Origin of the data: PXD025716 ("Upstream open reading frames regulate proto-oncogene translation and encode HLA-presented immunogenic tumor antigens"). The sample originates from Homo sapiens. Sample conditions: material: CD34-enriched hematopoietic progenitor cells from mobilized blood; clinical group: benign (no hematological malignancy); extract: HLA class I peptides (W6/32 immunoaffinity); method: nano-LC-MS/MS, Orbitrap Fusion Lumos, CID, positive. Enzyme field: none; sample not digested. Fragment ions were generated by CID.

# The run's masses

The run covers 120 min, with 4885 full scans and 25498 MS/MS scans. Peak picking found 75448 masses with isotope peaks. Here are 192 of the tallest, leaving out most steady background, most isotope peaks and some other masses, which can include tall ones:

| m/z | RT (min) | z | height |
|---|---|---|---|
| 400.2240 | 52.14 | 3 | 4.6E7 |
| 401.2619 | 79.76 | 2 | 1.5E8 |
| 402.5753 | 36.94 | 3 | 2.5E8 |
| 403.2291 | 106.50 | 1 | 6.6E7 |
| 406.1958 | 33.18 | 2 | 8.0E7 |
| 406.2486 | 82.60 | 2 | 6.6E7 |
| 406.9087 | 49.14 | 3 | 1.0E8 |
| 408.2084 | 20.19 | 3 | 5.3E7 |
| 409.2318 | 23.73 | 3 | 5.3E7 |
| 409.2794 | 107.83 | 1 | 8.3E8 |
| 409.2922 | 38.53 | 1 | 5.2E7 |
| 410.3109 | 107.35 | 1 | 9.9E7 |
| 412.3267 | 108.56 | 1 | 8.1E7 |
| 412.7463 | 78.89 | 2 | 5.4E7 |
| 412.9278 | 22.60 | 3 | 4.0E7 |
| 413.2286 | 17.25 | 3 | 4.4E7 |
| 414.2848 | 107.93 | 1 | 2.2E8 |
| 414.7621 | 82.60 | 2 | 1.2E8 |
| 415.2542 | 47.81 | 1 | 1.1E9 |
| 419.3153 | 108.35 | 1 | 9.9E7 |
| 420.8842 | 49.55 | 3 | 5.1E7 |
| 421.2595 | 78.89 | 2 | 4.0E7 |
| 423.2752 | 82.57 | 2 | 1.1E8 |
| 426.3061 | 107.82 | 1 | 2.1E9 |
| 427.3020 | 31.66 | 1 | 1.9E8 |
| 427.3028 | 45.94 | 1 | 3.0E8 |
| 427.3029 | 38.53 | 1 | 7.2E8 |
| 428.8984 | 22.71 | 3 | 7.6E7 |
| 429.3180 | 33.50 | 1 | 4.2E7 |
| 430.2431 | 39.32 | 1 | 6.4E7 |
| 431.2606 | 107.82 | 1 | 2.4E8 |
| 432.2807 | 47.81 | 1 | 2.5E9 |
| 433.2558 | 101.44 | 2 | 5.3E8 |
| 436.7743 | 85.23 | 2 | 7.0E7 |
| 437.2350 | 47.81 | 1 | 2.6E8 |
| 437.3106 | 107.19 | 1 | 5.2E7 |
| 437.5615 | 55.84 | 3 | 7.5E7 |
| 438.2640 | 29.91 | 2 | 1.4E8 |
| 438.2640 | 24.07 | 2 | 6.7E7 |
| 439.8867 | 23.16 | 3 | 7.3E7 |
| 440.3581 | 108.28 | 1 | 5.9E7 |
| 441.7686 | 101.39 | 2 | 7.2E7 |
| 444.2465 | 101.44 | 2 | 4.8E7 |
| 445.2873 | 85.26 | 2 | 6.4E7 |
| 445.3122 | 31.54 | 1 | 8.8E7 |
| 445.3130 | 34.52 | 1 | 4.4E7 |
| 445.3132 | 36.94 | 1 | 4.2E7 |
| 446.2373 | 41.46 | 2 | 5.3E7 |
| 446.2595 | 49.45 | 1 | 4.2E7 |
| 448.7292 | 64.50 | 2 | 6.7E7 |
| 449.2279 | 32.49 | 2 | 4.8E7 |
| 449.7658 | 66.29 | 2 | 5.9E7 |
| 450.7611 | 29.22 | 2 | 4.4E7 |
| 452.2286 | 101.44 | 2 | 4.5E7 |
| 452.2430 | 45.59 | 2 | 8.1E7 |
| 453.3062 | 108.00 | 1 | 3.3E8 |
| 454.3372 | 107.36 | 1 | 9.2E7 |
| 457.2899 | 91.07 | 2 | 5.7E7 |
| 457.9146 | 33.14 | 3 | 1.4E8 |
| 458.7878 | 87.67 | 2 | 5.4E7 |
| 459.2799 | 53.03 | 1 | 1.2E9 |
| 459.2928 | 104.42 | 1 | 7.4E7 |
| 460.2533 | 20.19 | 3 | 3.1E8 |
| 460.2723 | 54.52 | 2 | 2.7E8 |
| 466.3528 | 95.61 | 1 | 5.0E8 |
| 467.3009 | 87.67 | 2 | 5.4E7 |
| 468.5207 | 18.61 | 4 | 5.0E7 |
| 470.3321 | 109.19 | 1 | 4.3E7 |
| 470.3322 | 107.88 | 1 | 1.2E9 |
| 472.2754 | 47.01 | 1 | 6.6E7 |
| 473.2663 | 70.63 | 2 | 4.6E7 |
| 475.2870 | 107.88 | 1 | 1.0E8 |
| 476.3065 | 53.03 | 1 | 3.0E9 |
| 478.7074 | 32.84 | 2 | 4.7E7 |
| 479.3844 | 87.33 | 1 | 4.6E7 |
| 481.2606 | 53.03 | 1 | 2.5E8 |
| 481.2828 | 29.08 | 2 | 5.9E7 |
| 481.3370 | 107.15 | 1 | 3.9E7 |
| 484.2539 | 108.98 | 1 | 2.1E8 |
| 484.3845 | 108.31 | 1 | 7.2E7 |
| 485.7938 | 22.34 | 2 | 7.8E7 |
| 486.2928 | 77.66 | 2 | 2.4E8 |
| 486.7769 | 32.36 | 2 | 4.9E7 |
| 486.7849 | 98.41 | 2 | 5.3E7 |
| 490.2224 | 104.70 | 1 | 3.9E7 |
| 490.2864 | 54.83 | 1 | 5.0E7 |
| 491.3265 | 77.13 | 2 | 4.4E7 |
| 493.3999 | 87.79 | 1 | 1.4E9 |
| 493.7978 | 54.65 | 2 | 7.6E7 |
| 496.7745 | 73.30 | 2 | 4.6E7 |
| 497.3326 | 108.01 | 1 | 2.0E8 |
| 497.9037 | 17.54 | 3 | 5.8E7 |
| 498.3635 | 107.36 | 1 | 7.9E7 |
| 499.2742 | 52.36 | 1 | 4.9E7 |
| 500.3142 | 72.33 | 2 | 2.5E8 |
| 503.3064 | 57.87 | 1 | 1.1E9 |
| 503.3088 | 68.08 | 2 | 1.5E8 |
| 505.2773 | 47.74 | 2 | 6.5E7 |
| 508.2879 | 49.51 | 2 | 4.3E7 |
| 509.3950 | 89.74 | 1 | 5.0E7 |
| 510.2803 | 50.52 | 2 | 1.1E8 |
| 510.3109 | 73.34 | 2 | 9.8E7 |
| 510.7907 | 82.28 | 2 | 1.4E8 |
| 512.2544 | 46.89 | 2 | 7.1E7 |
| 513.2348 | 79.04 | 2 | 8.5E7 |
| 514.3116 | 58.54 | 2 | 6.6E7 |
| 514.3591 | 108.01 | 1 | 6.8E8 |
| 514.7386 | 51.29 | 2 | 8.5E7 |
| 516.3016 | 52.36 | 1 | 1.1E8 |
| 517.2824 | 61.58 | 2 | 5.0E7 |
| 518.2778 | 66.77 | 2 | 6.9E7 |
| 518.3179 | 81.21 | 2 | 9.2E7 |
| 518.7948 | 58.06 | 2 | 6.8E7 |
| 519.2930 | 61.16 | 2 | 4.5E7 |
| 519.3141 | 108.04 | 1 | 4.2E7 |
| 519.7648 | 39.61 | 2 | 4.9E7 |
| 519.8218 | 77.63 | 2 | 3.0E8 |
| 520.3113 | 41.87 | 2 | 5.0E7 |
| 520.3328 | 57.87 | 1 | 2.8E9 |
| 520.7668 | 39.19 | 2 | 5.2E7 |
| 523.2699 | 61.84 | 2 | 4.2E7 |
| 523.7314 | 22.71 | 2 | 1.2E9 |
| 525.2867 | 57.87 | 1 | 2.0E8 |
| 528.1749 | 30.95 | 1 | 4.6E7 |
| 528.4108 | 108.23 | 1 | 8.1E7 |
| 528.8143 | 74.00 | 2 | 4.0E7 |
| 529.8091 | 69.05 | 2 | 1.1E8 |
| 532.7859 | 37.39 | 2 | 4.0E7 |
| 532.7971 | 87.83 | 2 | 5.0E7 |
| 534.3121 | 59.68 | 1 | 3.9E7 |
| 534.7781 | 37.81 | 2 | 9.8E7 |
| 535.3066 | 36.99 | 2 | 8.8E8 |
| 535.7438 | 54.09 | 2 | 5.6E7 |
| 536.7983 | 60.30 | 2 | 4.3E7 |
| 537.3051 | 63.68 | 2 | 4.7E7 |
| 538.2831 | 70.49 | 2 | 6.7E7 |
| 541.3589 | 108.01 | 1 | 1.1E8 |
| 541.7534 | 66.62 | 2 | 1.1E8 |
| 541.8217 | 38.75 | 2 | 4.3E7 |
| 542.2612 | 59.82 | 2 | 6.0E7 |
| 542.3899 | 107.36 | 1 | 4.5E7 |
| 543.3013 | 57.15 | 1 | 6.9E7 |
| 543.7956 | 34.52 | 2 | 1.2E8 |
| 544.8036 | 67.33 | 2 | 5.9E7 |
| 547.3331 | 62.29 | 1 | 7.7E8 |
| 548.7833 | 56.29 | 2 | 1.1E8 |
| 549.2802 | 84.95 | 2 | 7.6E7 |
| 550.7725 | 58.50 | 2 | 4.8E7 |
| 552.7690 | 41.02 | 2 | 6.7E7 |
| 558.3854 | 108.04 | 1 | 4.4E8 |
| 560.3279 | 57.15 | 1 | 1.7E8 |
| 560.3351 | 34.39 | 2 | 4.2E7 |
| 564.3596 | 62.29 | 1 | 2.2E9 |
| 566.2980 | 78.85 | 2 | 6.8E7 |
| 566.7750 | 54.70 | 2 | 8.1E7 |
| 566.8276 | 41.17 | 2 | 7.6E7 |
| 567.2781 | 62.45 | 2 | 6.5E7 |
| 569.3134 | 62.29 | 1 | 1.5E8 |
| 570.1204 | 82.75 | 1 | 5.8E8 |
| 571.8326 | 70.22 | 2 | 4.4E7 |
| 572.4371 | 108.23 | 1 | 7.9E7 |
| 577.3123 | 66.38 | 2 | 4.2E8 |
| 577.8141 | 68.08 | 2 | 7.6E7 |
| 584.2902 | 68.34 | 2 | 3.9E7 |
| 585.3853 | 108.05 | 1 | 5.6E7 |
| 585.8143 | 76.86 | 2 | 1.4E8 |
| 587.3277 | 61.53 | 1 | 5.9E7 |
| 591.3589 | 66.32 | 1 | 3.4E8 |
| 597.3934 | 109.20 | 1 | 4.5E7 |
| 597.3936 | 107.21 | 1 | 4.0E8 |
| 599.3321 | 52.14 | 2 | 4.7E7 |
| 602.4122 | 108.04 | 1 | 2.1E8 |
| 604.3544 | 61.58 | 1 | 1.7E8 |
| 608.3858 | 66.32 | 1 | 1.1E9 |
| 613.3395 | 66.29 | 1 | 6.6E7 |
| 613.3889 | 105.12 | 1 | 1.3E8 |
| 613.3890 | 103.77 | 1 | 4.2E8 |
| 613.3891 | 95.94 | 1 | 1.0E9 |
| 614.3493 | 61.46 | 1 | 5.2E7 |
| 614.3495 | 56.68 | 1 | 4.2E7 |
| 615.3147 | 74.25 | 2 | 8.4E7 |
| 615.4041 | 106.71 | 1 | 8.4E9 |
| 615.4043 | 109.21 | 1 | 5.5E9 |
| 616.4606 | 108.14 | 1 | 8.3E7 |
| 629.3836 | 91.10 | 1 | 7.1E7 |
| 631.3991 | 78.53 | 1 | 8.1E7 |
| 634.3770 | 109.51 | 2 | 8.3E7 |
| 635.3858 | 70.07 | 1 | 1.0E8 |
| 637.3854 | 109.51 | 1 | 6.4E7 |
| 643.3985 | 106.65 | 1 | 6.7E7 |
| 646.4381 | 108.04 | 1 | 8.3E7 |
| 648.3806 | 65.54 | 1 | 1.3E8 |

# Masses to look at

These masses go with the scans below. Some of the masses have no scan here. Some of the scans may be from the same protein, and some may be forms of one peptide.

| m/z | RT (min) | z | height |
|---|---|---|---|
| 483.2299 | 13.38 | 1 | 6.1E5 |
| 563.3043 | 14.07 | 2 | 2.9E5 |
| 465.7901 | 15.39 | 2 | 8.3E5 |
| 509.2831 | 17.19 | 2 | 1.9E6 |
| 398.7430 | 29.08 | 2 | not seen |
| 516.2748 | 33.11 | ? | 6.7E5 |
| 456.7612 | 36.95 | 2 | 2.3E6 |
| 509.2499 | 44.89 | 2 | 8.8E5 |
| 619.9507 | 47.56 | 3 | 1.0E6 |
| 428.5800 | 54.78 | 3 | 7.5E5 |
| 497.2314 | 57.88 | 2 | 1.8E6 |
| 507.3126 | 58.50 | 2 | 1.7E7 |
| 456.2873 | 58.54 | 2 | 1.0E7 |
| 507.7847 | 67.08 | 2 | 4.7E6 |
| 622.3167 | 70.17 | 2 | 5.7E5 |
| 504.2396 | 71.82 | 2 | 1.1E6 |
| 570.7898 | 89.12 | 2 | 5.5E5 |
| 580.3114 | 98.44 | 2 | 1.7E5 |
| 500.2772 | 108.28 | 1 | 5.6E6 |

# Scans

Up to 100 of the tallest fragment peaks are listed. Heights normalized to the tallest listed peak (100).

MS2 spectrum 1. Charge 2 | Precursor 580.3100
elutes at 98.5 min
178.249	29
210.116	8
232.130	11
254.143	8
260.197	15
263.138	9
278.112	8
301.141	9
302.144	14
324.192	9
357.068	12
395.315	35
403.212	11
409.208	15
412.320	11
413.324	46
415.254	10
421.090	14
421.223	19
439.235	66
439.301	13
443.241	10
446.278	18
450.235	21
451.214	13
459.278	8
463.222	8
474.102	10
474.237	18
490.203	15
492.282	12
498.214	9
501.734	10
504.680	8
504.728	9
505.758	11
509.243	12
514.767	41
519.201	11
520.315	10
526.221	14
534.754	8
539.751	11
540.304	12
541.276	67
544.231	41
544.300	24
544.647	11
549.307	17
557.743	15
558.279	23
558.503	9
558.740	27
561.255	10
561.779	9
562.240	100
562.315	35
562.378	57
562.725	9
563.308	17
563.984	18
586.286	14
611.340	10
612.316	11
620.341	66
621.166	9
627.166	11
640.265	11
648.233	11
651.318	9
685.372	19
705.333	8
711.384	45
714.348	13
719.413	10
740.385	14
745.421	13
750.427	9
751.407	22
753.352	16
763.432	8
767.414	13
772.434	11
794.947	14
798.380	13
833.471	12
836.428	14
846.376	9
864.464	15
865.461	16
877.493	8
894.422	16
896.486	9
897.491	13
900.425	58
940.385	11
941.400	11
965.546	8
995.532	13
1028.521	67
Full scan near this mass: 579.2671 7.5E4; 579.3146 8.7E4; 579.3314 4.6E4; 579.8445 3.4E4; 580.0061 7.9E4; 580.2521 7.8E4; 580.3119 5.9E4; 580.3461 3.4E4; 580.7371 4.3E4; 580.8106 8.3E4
Peptide matches:
* [Gln->pyro-Glu]-QLVDFQWKL (90%)
Fragment matches: 260.20 (y2) | 324.19 (b3) | 446.28 (y3) | 505.76 (b8-H2O++) | 514.77 (b8++) | 586.29 (b5) | 714.35 (b6) | 836.43 (y6) | 900.43 (b7) | 1028.52 (b8)
Another precursor seems to contribute: SWPGLAVGNLF [z=2] - 450.24 (y4) | 541.28 (b5) | 549.31 (y5) | 612.32 (b6) | 620.34 (y6) | 711.38 (b7) | 995.53 (b10)

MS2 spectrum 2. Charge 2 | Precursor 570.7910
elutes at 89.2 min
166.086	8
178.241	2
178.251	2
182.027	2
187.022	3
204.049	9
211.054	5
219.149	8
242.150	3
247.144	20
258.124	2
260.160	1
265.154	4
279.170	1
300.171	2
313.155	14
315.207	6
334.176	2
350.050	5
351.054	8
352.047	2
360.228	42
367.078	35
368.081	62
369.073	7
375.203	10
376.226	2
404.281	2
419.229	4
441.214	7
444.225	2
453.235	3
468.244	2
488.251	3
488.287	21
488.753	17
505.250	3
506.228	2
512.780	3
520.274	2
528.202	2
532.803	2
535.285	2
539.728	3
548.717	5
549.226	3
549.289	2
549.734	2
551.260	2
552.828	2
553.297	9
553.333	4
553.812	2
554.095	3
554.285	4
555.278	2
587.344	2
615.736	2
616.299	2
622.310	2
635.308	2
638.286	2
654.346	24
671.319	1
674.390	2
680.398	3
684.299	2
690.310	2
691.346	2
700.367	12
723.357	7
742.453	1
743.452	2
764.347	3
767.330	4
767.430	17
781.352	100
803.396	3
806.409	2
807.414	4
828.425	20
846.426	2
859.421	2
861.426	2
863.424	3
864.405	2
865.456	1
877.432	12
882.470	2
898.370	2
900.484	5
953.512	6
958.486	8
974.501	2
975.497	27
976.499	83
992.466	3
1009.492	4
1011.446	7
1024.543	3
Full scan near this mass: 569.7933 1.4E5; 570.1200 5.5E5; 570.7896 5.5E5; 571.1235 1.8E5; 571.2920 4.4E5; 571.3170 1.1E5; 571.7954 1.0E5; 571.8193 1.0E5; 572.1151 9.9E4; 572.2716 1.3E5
Peptide matches:
* VFLPDQGAFF (99%)
Fragment matches: 166.09 (y1) | 219.15 (a2) | 247.14 (b2) | 313.16 (y2) | 360.23 (b3) | 441.21 (y4) | 684.30 (y6) | 700.37 (b6) | 781.35 (y7) | 828.43 (b8) | 975.50 (b9)
Another precursor seems to contribute: TFAVTDELVF [z=2] - 265.15 (y2) | 419.23 (b4) | 520.27 (b5) | 622.31 (y5) | 635.31 (b6) | 723.36 (y6) | 764.35 (b7) | 877.43 (b8) | 976.50 (b9)

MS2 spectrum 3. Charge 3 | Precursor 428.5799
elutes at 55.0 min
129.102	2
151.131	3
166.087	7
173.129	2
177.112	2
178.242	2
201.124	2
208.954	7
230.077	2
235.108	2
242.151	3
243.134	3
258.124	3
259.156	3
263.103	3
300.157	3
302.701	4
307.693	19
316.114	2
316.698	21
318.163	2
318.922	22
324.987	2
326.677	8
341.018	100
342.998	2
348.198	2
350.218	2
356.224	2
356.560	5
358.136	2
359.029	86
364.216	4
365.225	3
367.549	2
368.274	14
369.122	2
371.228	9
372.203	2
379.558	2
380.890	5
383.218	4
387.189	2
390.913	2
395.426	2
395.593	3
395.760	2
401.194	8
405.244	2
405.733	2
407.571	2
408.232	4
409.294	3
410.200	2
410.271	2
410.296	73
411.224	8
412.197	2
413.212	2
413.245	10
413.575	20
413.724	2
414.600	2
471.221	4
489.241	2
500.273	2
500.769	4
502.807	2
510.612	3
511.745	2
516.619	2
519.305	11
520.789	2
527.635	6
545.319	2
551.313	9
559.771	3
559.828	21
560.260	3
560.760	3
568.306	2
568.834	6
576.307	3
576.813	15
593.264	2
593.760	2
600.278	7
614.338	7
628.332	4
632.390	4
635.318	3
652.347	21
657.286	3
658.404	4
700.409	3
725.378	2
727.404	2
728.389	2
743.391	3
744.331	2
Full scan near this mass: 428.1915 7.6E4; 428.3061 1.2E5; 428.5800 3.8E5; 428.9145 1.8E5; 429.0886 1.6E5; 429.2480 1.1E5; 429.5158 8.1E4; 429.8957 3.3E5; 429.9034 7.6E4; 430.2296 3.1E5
Peptide matches:
* SRFKLPKFNF (99%)
Fragment matches: 166.09 (y1) | 263.10 (y2-NH3) | 307.69 (b5-H2O++) | 316.70 (b5++) | 318.16 (y5-NH3++) | 326.68 (y5++) | 365.23 (b6++) | 383.22 (y6++) | 502.81 (b8++) | 519.31 (b4) | 551.31 (b9-NH3++) | 559.83 (b9++) | 632.39 (b5) | 635.32 (y5-NH3) | 652.35 (y5)

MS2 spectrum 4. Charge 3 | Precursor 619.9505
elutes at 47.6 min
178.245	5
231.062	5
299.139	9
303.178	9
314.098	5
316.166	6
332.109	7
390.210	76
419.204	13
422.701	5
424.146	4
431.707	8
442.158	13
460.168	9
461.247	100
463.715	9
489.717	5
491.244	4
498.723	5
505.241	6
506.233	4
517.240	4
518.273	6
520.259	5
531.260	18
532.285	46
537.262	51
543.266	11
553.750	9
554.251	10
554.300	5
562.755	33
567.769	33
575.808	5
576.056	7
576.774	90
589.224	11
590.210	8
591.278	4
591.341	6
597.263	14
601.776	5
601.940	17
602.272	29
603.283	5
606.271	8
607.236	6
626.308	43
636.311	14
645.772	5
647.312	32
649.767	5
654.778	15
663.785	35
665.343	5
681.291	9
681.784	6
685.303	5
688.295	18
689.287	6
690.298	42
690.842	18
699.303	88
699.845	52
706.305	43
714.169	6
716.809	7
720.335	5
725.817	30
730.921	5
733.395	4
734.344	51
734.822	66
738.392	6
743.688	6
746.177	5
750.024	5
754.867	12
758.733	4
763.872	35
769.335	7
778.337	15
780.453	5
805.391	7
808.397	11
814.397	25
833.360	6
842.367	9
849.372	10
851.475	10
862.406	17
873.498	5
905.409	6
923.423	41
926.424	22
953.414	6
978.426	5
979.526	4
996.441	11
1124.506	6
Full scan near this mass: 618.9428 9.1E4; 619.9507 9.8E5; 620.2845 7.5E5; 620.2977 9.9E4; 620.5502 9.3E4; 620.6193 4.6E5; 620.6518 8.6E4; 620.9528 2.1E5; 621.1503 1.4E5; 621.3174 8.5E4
Peptide matches:
* DDTQFVRFDSDAASQR (99%)
Fragment matches: 231.06 (b2) | 303.18 (y2) | 314.10 (b3-H2O) | 332.11 (b3) | 390.21 (y3) | 419.20 (RFD internal) | 422.70 (b7-H2O++) | 431.71 (b7++) | 442.16 (b4-H2O) | 460.17 (b4) | 461.25 (y4) | 489.72 (y9-H2O++) | 498.72 (y9++) | 505.24 (b8++) | 506.23 (RFDS internal) | 518.27 (VRFD internal) | 532.29 (y5) | 543.27 (y14+++) | 553.75 (b9-H2O++) | 554.25 (b9-H2O++ M+1) | 562.76 (b9++) | 567.77 (y10-H2O++) | 576.77 (y10++) | 589.22 (b5-H2O) | 590.21 (b5-NH3) | 597.26 (b10-H2O++) | 606.27 (b10++) | 607.24 (b5) | 626.31 (y11++) | 647.31 (y6) | 654.78 (b11-H2O++) | 663.79 (b11++) | 688.30 (b6-H2O) | 690.30 (b12-H2O++) | 690.84 (y12-H2O++) | 699.30 (b12++) | 699.85 (y12++) | 706.31 (b6) | 725.82 (b13-H2O++) | 734.34 (y7) | 734.82 (b13++) | 754.87 (y13-H2O++) | 763.87 (y13++) | 769.34 (b14-H2O++) | 778.34 (b14++) | 805.39 (y14-H2O++) | 814.40 (y14++) | 833.36 (b15-H2O++) | 842.37 (b15++) | 849.37 (y8) | 862.41 (b7) | 978.43 (y9-H2O) | 996.44 (y9) | 1124.51 (b9)

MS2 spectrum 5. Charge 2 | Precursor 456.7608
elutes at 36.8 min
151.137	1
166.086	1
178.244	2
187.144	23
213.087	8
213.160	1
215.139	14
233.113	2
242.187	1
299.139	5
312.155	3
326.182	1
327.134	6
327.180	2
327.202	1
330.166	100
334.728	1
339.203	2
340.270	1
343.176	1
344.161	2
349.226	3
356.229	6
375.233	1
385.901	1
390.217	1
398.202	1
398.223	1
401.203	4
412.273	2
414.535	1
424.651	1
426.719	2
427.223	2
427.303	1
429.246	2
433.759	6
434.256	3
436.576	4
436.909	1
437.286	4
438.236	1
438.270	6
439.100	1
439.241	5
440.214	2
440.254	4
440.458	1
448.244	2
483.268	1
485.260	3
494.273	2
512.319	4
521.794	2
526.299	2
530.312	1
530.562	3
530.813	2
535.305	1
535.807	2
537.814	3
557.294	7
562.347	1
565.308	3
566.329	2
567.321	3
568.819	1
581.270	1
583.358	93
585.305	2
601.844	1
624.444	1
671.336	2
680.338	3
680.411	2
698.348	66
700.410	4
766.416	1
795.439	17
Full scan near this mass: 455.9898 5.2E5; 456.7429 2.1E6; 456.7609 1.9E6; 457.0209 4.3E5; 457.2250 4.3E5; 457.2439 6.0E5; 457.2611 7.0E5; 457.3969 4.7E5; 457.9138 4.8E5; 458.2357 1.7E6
Peptide matches:
* KLNVGAPDV (99%)
Fragment matches: 213.09 (PD internal) | 233.11 (y2) | 242.19 (b2) | 312.16 (y3-H2O) | 327.20 (LNV internal) | 330.17 (y3) | 339.20 (b3-NH3) | 356.23 (b3) | 398.22 (b8++) | 401.20 (y4) | 437.29 (b4-H2O) | 438.27 (b4-NH3) | 440.21 (y5-H2O) | 448.24 (precursor-NH3++) | 512.32 (b5) | 557.29 (y6) | 566.33 (b6-NH3) | 583.36 (b6) | 671.34 (y7) | 680.41 (b7) | 766.42 (y8-H2O) | 795.44 (b8)

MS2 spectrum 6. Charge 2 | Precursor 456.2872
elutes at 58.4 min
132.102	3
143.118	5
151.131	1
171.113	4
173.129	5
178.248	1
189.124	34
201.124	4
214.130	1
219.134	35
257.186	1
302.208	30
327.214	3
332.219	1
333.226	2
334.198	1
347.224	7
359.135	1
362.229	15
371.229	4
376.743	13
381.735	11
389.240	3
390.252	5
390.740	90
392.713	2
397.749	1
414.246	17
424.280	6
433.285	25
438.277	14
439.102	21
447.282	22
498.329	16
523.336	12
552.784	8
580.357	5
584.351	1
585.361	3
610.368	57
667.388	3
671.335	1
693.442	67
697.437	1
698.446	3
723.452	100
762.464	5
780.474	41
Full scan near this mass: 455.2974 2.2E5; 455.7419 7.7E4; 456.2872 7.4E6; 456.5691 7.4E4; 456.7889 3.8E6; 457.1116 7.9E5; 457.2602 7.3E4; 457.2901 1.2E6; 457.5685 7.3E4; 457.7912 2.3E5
Peptide matches:
* GRSLPVLGL (95%)
Fragment matches: 132.10 (y1) | 171.11 (y2-H2O) | 173.13 (SL-CO internal) | 189.12 (y2) | 201.12 (SL internal) | 214.13 (b2) | 302.21 (y3) | 362.23 (b7++) | 381.74 (b8-H2O++) | 390.74 (b8++) | 414.25 (b4) | 447.28 (precursor-H2O++) | 498.33 (y5) | 610.37 (b6) | 698.45 (y7) | 723.45 (b7) | 762.46 (b8-H2O) | 780.47 (b8)
Another precursor seems to contribute: GRLPVGLSL [z=2] - 219.13 (y2) | 327.21 (b3) | 332.22 (y3) | 389.24 (y4) | 523.34 (b5) | 580.36 (b6) | 585.36 (y6) | 693.44 (b7)

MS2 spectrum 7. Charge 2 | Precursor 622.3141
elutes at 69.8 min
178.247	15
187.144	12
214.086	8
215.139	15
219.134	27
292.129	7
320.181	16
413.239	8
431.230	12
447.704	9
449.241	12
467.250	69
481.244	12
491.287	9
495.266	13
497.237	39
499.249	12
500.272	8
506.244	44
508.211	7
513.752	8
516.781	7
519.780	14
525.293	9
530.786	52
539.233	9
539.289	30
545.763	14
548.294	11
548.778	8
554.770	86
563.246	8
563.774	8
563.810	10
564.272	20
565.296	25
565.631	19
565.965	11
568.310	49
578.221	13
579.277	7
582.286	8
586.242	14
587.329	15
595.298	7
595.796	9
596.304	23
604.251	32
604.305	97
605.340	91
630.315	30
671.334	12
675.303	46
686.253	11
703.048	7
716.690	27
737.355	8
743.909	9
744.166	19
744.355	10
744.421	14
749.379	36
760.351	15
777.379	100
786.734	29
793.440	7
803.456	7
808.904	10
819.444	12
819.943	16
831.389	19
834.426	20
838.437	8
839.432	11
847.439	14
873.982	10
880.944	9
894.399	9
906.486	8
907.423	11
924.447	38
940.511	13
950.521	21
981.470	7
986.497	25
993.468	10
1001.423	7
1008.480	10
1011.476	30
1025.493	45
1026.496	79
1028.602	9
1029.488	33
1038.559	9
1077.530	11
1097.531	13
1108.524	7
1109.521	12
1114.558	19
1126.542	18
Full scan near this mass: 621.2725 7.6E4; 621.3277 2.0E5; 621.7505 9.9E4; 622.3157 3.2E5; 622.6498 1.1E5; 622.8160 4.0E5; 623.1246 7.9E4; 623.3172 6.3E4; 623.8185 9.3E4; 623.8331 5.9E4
Peptide matches:
* TLPTSNYFTTV (99%)
Fragment matches: 187.14 (a2) | 215.14 (b2) | 219.13 (y2) | 320.18 (y3) | 413.24 (b4) | 449.24 (y4-H2O) | 467.25 (y4) | 500.27 (b5) | 563.25 (PTSNY internal) | 596.30 (b6-H2O) | 630.32 (y5) | 744.36 (y6) | 749.38 (a7) | 760.35 (b7-NH3) | 777.38 (b7) | 831.39 (y7) | 907.42 (b8-NH3) | 924.45 (b8) | 1011.48 (y9-H2O) | 1025.49 (b9) | 1029.49 (y9) | 1108.52 (b10-H2O) | 1109.52 (b10-NH3) | 1126.54 (b10)

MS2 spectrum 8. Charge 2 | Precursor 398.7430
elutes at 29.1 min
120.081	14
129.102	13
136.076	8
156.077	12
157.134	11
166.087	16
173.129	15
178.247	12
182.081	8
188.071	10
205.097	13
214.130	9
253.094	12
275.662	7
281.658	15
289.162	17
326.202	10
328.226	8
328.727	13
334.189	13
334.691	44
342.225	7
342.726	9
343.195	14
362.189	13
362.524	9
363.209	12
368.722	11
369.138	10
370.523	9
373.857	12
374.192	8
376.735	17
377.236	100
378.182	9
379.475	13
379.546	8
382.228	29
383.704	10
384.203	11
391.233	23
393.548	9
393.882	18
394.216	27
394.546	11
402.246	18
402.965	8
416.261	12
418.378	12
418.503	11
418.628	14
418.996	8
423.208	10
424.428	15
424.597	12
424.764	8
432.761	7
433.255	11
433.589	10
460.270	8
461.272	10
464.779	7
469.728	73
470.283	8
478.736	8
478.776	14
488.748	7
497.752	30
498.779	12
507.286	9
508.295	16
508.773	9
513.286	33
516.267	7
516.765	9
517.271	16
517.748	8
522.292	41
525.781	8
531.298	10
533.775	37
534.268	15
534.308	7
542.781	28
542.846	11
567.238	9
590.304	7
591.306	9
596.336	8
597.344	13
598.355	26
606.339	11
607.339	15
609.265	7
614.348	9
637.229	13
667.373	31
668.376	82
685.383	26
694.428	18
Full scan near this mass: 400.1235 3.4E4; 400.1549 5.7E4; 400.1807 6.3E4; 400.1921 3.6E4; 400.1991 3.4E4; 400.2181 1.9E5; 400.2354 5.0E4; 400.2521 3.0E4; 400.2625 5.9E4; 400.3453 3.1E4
Peptide matches: no peptide assigned

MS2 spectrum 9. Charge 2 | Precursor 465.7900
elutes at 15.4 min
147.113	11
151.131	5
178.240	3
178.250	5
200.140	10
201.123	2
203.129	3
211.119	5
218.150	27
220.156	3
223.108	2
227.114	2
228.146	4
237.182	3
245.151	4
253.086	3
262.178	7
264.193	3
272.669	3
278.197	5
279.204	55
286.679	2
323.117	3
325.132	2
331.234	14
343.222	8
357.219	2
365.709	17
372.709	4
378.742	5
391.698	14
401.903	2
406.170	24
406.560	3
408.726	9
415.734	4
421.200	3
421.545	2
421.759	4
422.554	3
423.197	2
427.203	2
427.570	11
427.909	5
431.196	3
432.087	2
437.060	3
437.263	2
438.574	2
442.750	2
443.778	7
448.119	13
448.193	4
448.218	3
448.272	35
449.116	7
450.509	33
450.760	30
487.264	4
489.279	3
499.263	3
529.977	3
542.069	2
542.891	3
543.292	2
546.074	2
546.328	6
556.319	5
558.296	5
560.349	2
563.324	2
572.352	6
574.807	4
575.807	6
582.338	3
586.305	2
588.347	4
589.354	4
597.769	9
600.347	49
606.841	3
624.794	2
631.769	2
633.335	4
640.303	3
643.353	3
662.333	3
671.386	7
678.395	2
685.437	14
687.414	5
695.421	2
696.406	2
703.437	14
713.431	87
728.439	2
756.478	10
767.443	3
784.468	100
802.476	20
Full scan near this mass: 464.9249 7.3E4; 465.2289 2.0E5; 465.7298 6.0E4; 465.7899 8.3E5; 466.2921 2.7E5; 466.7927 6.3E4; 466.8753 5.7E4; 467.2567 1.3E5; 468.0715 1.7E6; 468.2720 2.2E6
Peptide matches:
* ARGTTILAK (99%)
Fragment matches: 147.11 (y1) | 200.14 (y2-H2O) | 201.12 (y2-NH3) | 211.12 (b2-NH3) | 218.15 (y2) | 228.15 (b2) | 331.23 (y3) | 357.22 (b7++) | 421.76 (y8-NH3++) | 487.26 (b5) | 572.35 (a6) | 582.34 (b6-H2O) | 600.35 (b6) | 685.44 (a7) | 695.42 (b7-H2O) | 696.41 (b7-NH3) | 703.44 (y7) | 713.43 (b7) | 756.48 (a8) | 767.44 (b8-NH3) | 784.47 (b8)

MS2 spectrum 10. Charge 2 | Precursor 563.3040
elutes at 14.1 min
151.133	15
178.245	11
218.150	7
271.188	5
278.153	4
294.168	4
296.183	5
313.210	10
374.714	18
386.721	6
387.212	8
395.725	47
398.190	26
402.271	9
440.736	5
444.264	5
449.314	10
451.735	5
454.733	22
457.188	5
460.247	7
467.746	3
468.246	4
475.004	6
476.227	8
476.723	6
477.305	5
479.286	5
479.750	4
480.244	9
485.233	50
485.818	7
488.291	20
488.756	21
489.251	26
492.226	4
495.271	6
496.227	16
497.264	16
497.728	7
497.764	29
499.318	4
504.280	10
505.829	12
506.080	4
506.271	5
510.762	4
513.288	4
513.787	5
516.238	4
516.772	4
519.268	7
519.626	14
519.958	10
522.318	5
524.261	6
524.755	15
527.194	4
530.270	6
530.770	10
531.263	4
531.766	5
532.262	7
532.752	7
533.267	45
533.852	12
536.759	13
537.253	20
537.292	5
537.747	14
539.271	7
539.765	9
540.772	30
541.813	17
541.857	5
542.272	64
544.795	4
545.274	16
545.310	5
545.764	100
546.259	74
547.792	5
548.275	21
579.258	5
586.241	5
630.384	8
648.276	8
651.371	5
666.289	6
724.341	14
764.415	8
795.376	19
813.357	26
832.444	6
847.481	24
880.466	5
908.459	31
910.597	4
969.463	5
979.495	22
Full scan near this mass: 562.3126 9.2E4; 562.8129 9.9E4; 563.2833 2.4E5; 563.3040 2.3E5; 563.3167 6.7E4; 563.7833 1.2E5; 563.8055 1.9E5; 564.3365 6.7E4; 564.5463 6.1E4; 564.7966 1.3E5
Peptide matches:
* HRSDVEAIAK (90%)
Fragment matches: 218.15 (y2) | 294.17 (b2) | 398.19 (b7++) | 402.27 (y4) | 454.73 (b8++) | 496.23 (b4) | 630.38 (y6) | 724.34 (b6) | 795.38 (b7) | 832.44 (y8) | 880.47 (a8) | 908.46 (b8) | 979.50 (b9)

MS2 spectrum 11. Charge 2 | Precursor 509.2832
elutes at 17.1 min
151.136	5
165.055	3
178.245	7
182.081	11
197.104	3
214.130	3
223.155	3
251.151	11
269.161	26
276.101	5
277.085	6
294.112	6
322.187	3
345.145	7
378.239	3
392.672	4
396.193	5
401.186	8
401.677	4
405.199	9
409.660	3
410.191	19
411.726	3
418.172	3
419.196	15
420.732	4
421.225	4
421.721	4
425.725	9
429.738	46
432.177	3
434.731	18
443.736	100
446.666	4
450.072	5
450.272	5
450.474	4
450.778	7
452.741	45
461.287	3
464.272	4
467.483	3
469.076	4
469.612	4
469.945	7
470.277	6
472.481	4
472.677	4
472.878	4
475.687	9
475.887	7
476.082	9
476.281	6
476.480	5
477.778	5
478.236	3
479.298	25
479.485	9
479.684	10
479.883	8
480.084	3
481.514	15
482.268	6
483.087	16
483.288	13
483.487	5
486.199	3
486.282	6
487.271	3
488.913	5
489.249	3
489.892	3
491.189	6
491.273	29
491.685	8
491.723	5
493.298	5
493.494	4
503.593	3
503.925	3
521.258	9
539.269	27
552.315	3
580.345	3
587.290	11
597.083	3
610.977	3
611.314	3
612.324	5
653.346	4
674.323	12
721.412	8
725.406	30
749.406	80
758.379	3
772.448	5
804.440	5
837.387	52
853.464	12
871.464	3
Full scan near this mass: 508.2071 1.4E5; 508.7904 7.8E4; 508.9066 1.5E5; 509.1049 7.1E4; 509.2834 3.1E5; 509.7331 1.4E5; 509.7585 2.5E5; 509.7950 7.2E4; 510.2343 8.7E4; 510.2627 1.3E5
Peptide matches:
* GRHSTPLHL (99%)
Fragment matches: 197.10 (b2-NH3) | 214.13 (b2) | 251.15 (y2-H2O) | 269.16 (y2) | 434.73 (b8-H2O++) | 443.74 (b8++) | 461.29 (y4-H2O) | 479.30 (y4) | 521.26 (b5-H2O) | 539.27 (b5) | 580.35 (y5) | 721.41 (a7) | 749.41 (b7) | 804.44 (y7)
Another precursor seems to contribute: SARGSQSYY [z=2] - 182.08 (y1) | 345.15 (y2) | 432.18 (y3) | 587.29 (b6) | 674.32 (b7) | 837.39 (b8)

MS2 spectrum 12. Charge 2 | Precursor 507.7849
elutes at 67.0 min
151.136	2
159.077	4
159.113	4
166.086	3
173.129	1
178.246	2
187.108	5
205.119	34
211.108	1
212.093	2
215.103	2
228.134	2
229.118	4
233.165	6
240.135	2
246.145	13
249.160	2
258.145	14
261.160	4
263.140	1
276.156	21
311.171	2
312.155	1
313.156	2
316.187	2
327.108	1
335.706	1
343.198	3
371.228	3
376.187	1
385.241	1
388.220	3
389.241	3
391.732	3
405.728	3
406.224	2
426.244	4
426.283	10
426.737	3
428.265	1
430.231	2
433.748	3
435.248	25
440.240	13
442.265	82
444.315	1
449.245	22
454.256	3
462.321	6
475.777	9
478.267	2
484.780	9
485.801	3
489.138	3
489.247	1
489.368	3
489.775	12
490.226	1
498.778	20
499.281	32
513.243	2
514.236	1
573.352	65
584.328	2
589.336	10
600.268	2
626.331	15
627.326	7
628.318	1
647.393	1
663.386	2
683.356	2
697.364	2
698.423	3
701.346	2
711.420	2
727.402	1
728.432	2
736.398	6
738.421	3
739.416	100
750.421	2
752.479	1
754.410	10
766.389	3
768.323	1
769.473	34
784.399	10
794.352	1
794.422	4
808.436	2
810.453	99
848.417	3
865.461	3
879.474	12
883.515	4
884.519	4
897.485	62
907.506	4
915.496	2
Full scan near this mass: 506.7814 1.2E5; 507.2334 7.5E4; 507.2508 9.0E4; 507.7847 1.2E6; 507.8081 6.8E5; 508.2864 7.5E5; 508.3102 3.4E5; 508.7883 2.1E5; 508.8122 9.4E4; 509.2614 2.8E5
Peptide matches:
* FLDHIIASV (99%)
Fragment matches: 159.08 (AS internal) | 187.11 (y2-H2O) | 205.12 (y2) | 229.12 (LD internal) | 233.17 (a2) | 258.15 (y3-H2O) | 261.16 (b2) | 276.16 (y3) | 371.23 (y4-H2O) | 376.19 (b3) | 389.24 (y4) | 405.73 (b7++) | 440.24 (b8-H2O++) | 449.25 (b8++) | 498.78 (precursor-H2O++) | 513.24 (b4) | 626.33 (b5) | 711.42 (a6) | 736.40 (y7-H2O) | 739.42 (b6) | 754.41 (y7) | 810.45 (b7) | 879.47 (b8-H2O) | 897.49 (b8)
Another precursor seems to contribute: GRVLFPVNL [z=2] - 246.15 (y2) | 426.28 (b4) | 442.27 (y4) | 573.35 (b5) | 589.34 (y5) | 769.47 (b7) | 883.52 (b8)

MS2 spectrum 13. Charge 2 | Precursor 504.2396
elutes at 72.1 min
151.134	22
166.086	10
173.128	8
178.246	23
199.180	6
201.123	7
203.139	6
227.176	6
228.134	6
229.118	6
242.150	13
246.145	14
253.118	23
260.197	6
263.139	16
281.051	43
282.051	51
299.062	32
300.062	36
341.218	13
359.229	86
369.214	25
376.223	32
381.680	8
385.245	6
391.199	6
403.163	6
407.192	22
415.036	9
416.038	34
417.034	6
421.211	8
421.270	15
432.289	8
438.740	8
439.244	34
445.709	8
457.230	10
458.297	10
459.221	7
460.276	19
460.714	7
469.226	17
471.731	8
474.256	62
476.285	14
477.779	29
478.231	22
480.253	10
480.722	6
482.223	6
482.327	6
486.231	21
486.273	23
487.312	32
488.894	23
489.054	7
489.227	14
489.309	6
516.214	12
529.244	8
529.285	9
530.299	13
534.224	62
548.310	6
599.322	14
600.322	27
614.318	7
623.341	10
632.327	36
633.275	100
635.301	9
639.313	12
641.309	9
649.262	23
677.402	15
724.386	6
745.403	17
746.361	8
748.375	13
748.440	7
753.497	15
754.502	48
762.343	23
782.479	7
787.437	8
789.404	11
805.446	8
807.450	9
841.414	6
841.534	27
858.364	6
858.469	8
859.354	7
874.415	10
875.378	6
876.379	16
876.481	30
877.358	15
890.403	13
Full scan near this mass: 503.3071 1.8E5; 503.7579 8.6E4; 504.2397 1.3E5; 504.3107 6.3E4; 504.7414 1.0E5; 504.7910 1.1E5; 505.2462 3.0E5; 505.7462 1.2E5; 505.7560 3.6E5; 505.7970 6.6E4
Peptide matches:
* SMSDIDLNL (99%)
Fragment matches: 228.13 (y2-H2O) | 229.12 (y2-NH3) | 246.15 (y2) | 341.22 (y3-H2O) | 359.23 (y3) | 457.23 (y4-NH3) | 474.26 (y4) | 516.21 (b5-H2O) | 534.22 (b5) | 762.34 (b7) | 789.40 (y7) | 858.36 (b8-H2O) | 859.35 (b8-NH3) | 876.38 (b8)

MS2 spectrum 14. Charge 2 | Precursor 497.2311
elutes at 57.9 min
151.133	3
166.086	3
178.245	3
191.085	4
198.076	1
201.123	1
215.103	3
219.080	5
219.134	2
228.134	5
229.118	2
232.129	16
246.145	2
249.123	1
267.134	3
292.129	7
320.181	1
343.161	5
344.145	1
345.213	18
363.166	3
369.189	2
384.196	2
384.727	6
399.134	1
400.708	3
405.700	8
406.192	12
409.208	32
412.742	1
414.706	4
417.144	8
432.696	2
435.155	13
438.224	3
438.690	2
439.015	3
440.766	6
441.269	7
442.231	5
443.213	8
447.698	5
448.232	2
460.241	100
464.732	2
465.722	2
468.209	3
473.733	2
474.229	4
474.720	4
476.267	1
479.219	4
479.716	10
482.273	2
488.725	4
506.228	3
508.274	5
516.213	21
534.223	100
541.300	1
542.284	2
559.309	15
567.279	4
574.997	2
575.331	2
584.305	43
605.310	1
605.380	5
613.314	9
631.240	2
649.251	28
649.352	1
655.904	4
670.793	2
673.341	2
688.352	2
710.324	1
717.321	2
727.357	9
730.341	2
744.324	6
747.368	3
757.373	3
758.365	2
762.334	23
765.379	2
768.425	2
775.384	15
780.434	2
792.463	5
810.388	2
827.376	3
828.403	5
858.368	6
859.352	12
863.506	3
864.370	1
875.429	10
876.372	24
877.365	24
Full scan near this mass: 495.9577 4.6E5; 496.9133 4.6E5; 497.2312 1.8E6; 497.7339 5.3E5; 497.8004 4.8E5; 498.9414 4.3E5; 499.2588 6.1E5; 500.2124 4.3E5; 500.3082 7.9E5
Peptide matches:
* SMSEVDLNV (99%)
Fragment matches: 191.09 (a2) | 201.12 (EV-CO internal) | 215.10 (y2-NH3) | 219.08 (b2) | 228.13 (LN internal) | 229.12 (EV internal) | 232.13 (y2) | 343.16 (DLN internal) | 344.15 (EVD internal) | 345.21 (y3) | 417.14 (b4-H2O) | 435.16 (b4) | 442.23 (y4-H2O) | 443.21 (y4-NH3) | 460.24 (y4) | 506.23 (a5) | 516.21 (b5-H2O) | 534.22 (b5) | 541.30 (y5-H2O) | 542.28 (y5-NH3) | 559.31 (y5) | 631.24 (b6-H2O) | 649.25 (b6) | 688.35 (y6) | 744.32 (b7-H2O) | 757.37 (y7-H2O) | 762.33 (b7) | 775.38 (y7) | 858.37 (b8-H2O) | 859.35 (b8-NH3) | 876.37 (b8)

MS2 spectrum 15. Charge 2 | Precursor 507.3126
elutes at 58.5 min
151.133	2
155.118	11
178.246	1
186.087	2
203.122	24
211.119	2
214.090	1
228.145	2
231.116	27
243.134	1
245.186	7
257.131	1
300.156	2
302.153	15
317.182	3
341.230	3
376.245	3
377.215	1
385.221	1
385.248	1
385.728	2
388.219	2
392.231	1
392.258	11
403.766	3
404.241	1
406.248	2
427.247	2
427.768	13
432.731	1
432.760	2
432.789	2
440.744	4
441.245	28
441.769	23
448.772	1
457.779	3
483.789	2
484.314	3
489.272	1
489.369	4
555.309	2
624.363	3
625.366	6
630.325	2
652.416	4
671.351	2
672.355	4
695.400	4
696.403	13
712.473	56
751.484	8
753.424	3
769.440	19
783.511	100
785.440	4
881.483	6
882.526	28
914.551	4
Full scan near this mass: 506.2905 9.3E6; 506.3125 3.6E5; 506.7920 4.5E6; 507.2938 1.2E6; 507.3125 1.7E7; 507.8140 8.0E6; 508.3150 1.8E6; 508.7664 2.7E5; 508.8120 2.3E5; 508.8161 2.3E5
Peptide matches:
* VMAPRTLLL (99%)
Fragment matches: 203.12 (a2) | 231.12 (b2) | 245.19 (y2) | 302.15 (b3) | 385.22 (b7++) | 392.26 (y7++) | 432.76 (b8-H2O++) | 441.77 (b8++) | 448.77 (y8-H2O++) | 457.78 (y8++) | 555.31 (b5) | 712.47 (y6) | 769.44 (b7) | 783.51 (y7) | 882.53 (b8) | 914.55 (y8)
Another precursor seems to contribute: ARLPWAGQL [z=2] - 228.15 (b2) | 317.18 (y3) | 341.23 (b3) | 388.22 (y4) | 624.36 (b5) | 671.35 (y6) | 695.40 (b6)

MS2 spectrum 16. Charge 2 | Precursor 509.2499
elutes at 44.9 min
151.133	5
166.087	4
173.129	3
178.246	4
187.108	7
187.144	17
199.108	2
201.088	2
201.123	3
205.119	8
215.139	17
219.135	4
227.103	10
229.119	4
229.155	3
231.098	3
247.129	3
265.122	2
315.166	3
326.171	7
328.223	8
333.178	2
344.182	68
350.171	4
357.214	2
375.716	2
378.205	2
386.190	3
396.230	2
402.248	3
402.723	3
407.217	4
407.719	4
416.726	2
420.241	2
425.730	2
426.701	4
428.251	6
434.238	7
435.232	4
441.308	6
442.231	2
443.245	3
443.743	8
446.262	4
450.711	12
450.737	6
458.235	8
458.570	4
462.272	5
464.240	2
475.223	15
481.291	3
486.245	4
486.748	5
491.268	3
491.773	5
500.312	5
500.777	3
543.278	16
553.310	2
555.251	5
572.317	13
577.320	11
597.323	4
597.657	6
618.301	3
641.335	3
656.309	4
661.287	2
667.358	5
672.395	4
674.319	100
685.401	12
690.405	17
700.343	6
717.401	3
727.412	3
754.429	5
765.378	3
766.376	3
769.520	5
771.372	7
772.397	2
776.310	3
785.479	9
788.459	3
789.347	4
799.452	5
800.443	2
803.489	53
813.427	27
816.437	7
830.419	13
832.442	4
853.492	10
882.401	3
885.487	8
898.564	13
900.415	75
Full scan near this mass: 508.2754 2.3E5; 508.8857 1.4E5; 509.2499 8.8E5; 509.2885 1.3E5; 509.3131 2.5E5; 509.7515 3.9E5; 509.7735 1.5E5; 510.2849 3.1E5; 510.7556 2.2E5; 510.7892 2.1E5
Peptide matches:
* KLDADMPEV (99%)
Fragment matches: 229.12 (y2-H2O) | 247.13 (y2) | 326.17 (y3-H2O) | 344.18 (y3) | 357.21 (b3) | 386.19 (b7++) | 428.25 (b4) | 450.71 (b8++) | 475.22 (y4) | 543.28 (b5) | 656.31 (b6-H2O) | 661.29 (y6) | 674.32 (b6) | 771.37 (b7) | 776.31 (y7) | 882.40 (b8-H2O) | 900.42 (b8)
Another precursor seems to contribute: TLLIKTVET [z=2] - 215.14 (b2) | 328.22 (b3) | 441.31 (b4) | 577.32 (y5) | 690.41 (y6) | 769.52 (b7) | 803.49 (y7) | 898.56 (b8)

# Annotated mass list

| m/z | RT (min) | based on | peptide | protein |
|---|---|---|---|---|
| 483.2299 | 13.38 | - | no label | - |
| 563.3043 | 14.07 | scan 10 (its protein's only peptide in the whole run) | HRSDVEAIAK | CYBC1 (rests on one peptide) |
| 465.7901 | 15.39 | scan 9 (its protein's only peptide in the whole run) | ARGTTILAK | VAMP7 (rests on one peptide) |
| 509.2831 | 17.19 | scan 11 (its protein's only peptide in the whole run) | GRHSTPLHL | TNKS2 (rests on one peptide) |
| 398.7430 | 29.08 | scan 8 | no label | - |
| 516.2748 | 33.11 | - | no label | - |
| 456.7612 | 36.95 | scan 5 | KLNVGAPDV | AHNAK |
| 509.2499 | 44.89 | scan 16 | KLDADMPEV | AHNAK |
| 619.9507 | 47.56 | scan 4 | DDTQFVRFDSDAASQR | HLA-A |
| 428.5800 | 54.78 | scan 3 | SRFKLPKFNF | AHNAK |
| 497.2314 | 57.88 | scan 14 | SMSEVDLNV | AHNAK |
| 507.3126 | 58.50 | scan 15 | VMAPRTLLL | HLA-A |
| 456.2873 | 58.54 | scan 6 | GRSLPVLGL | MFSD10 |
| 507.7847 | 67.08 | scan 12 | FLDHIIASV | KDM3B |
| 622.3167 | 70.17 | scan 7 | TLPTSNYFTTV | KDM3B |
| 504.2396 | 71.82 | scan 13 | SMSDIDLNL | AHNAK |
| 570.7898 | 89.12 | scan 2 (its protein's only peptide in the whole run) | VFLPDQGAFF | TMEM63A (rests on one peptide) |
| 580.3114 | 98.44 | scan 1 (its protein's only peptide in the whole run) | [Gln->pyro-Glu]-QLVDFQWKL | COMMD6 (rests on one peptide) |
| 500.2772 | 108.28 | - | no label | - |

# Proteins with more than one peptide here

- Scans 3, 5, 13, 14 and 16: 5 peptides of Neuroblast differentiation-associated protein AHNAK (AHNAK, Q09666). These scans cover residues 570-578, 2352-2360, 3350-3359, 4520-4528 and 5355-5363 of its 5890 residues.
- Scans 4 and 15: 2 peptides of HLA class I histocompatibility antigen, A alpha chain (HLA-A, P04439). These scans cover residues 3-11 and 53-68 of its 365 residues.
- Scans 7 and 12: 2 peptides of Lysine-specific demethylase 3B (KDM3B, Q7LBC6). These scans cover residues 533-543 and 1335-1343 of its 1761 residues.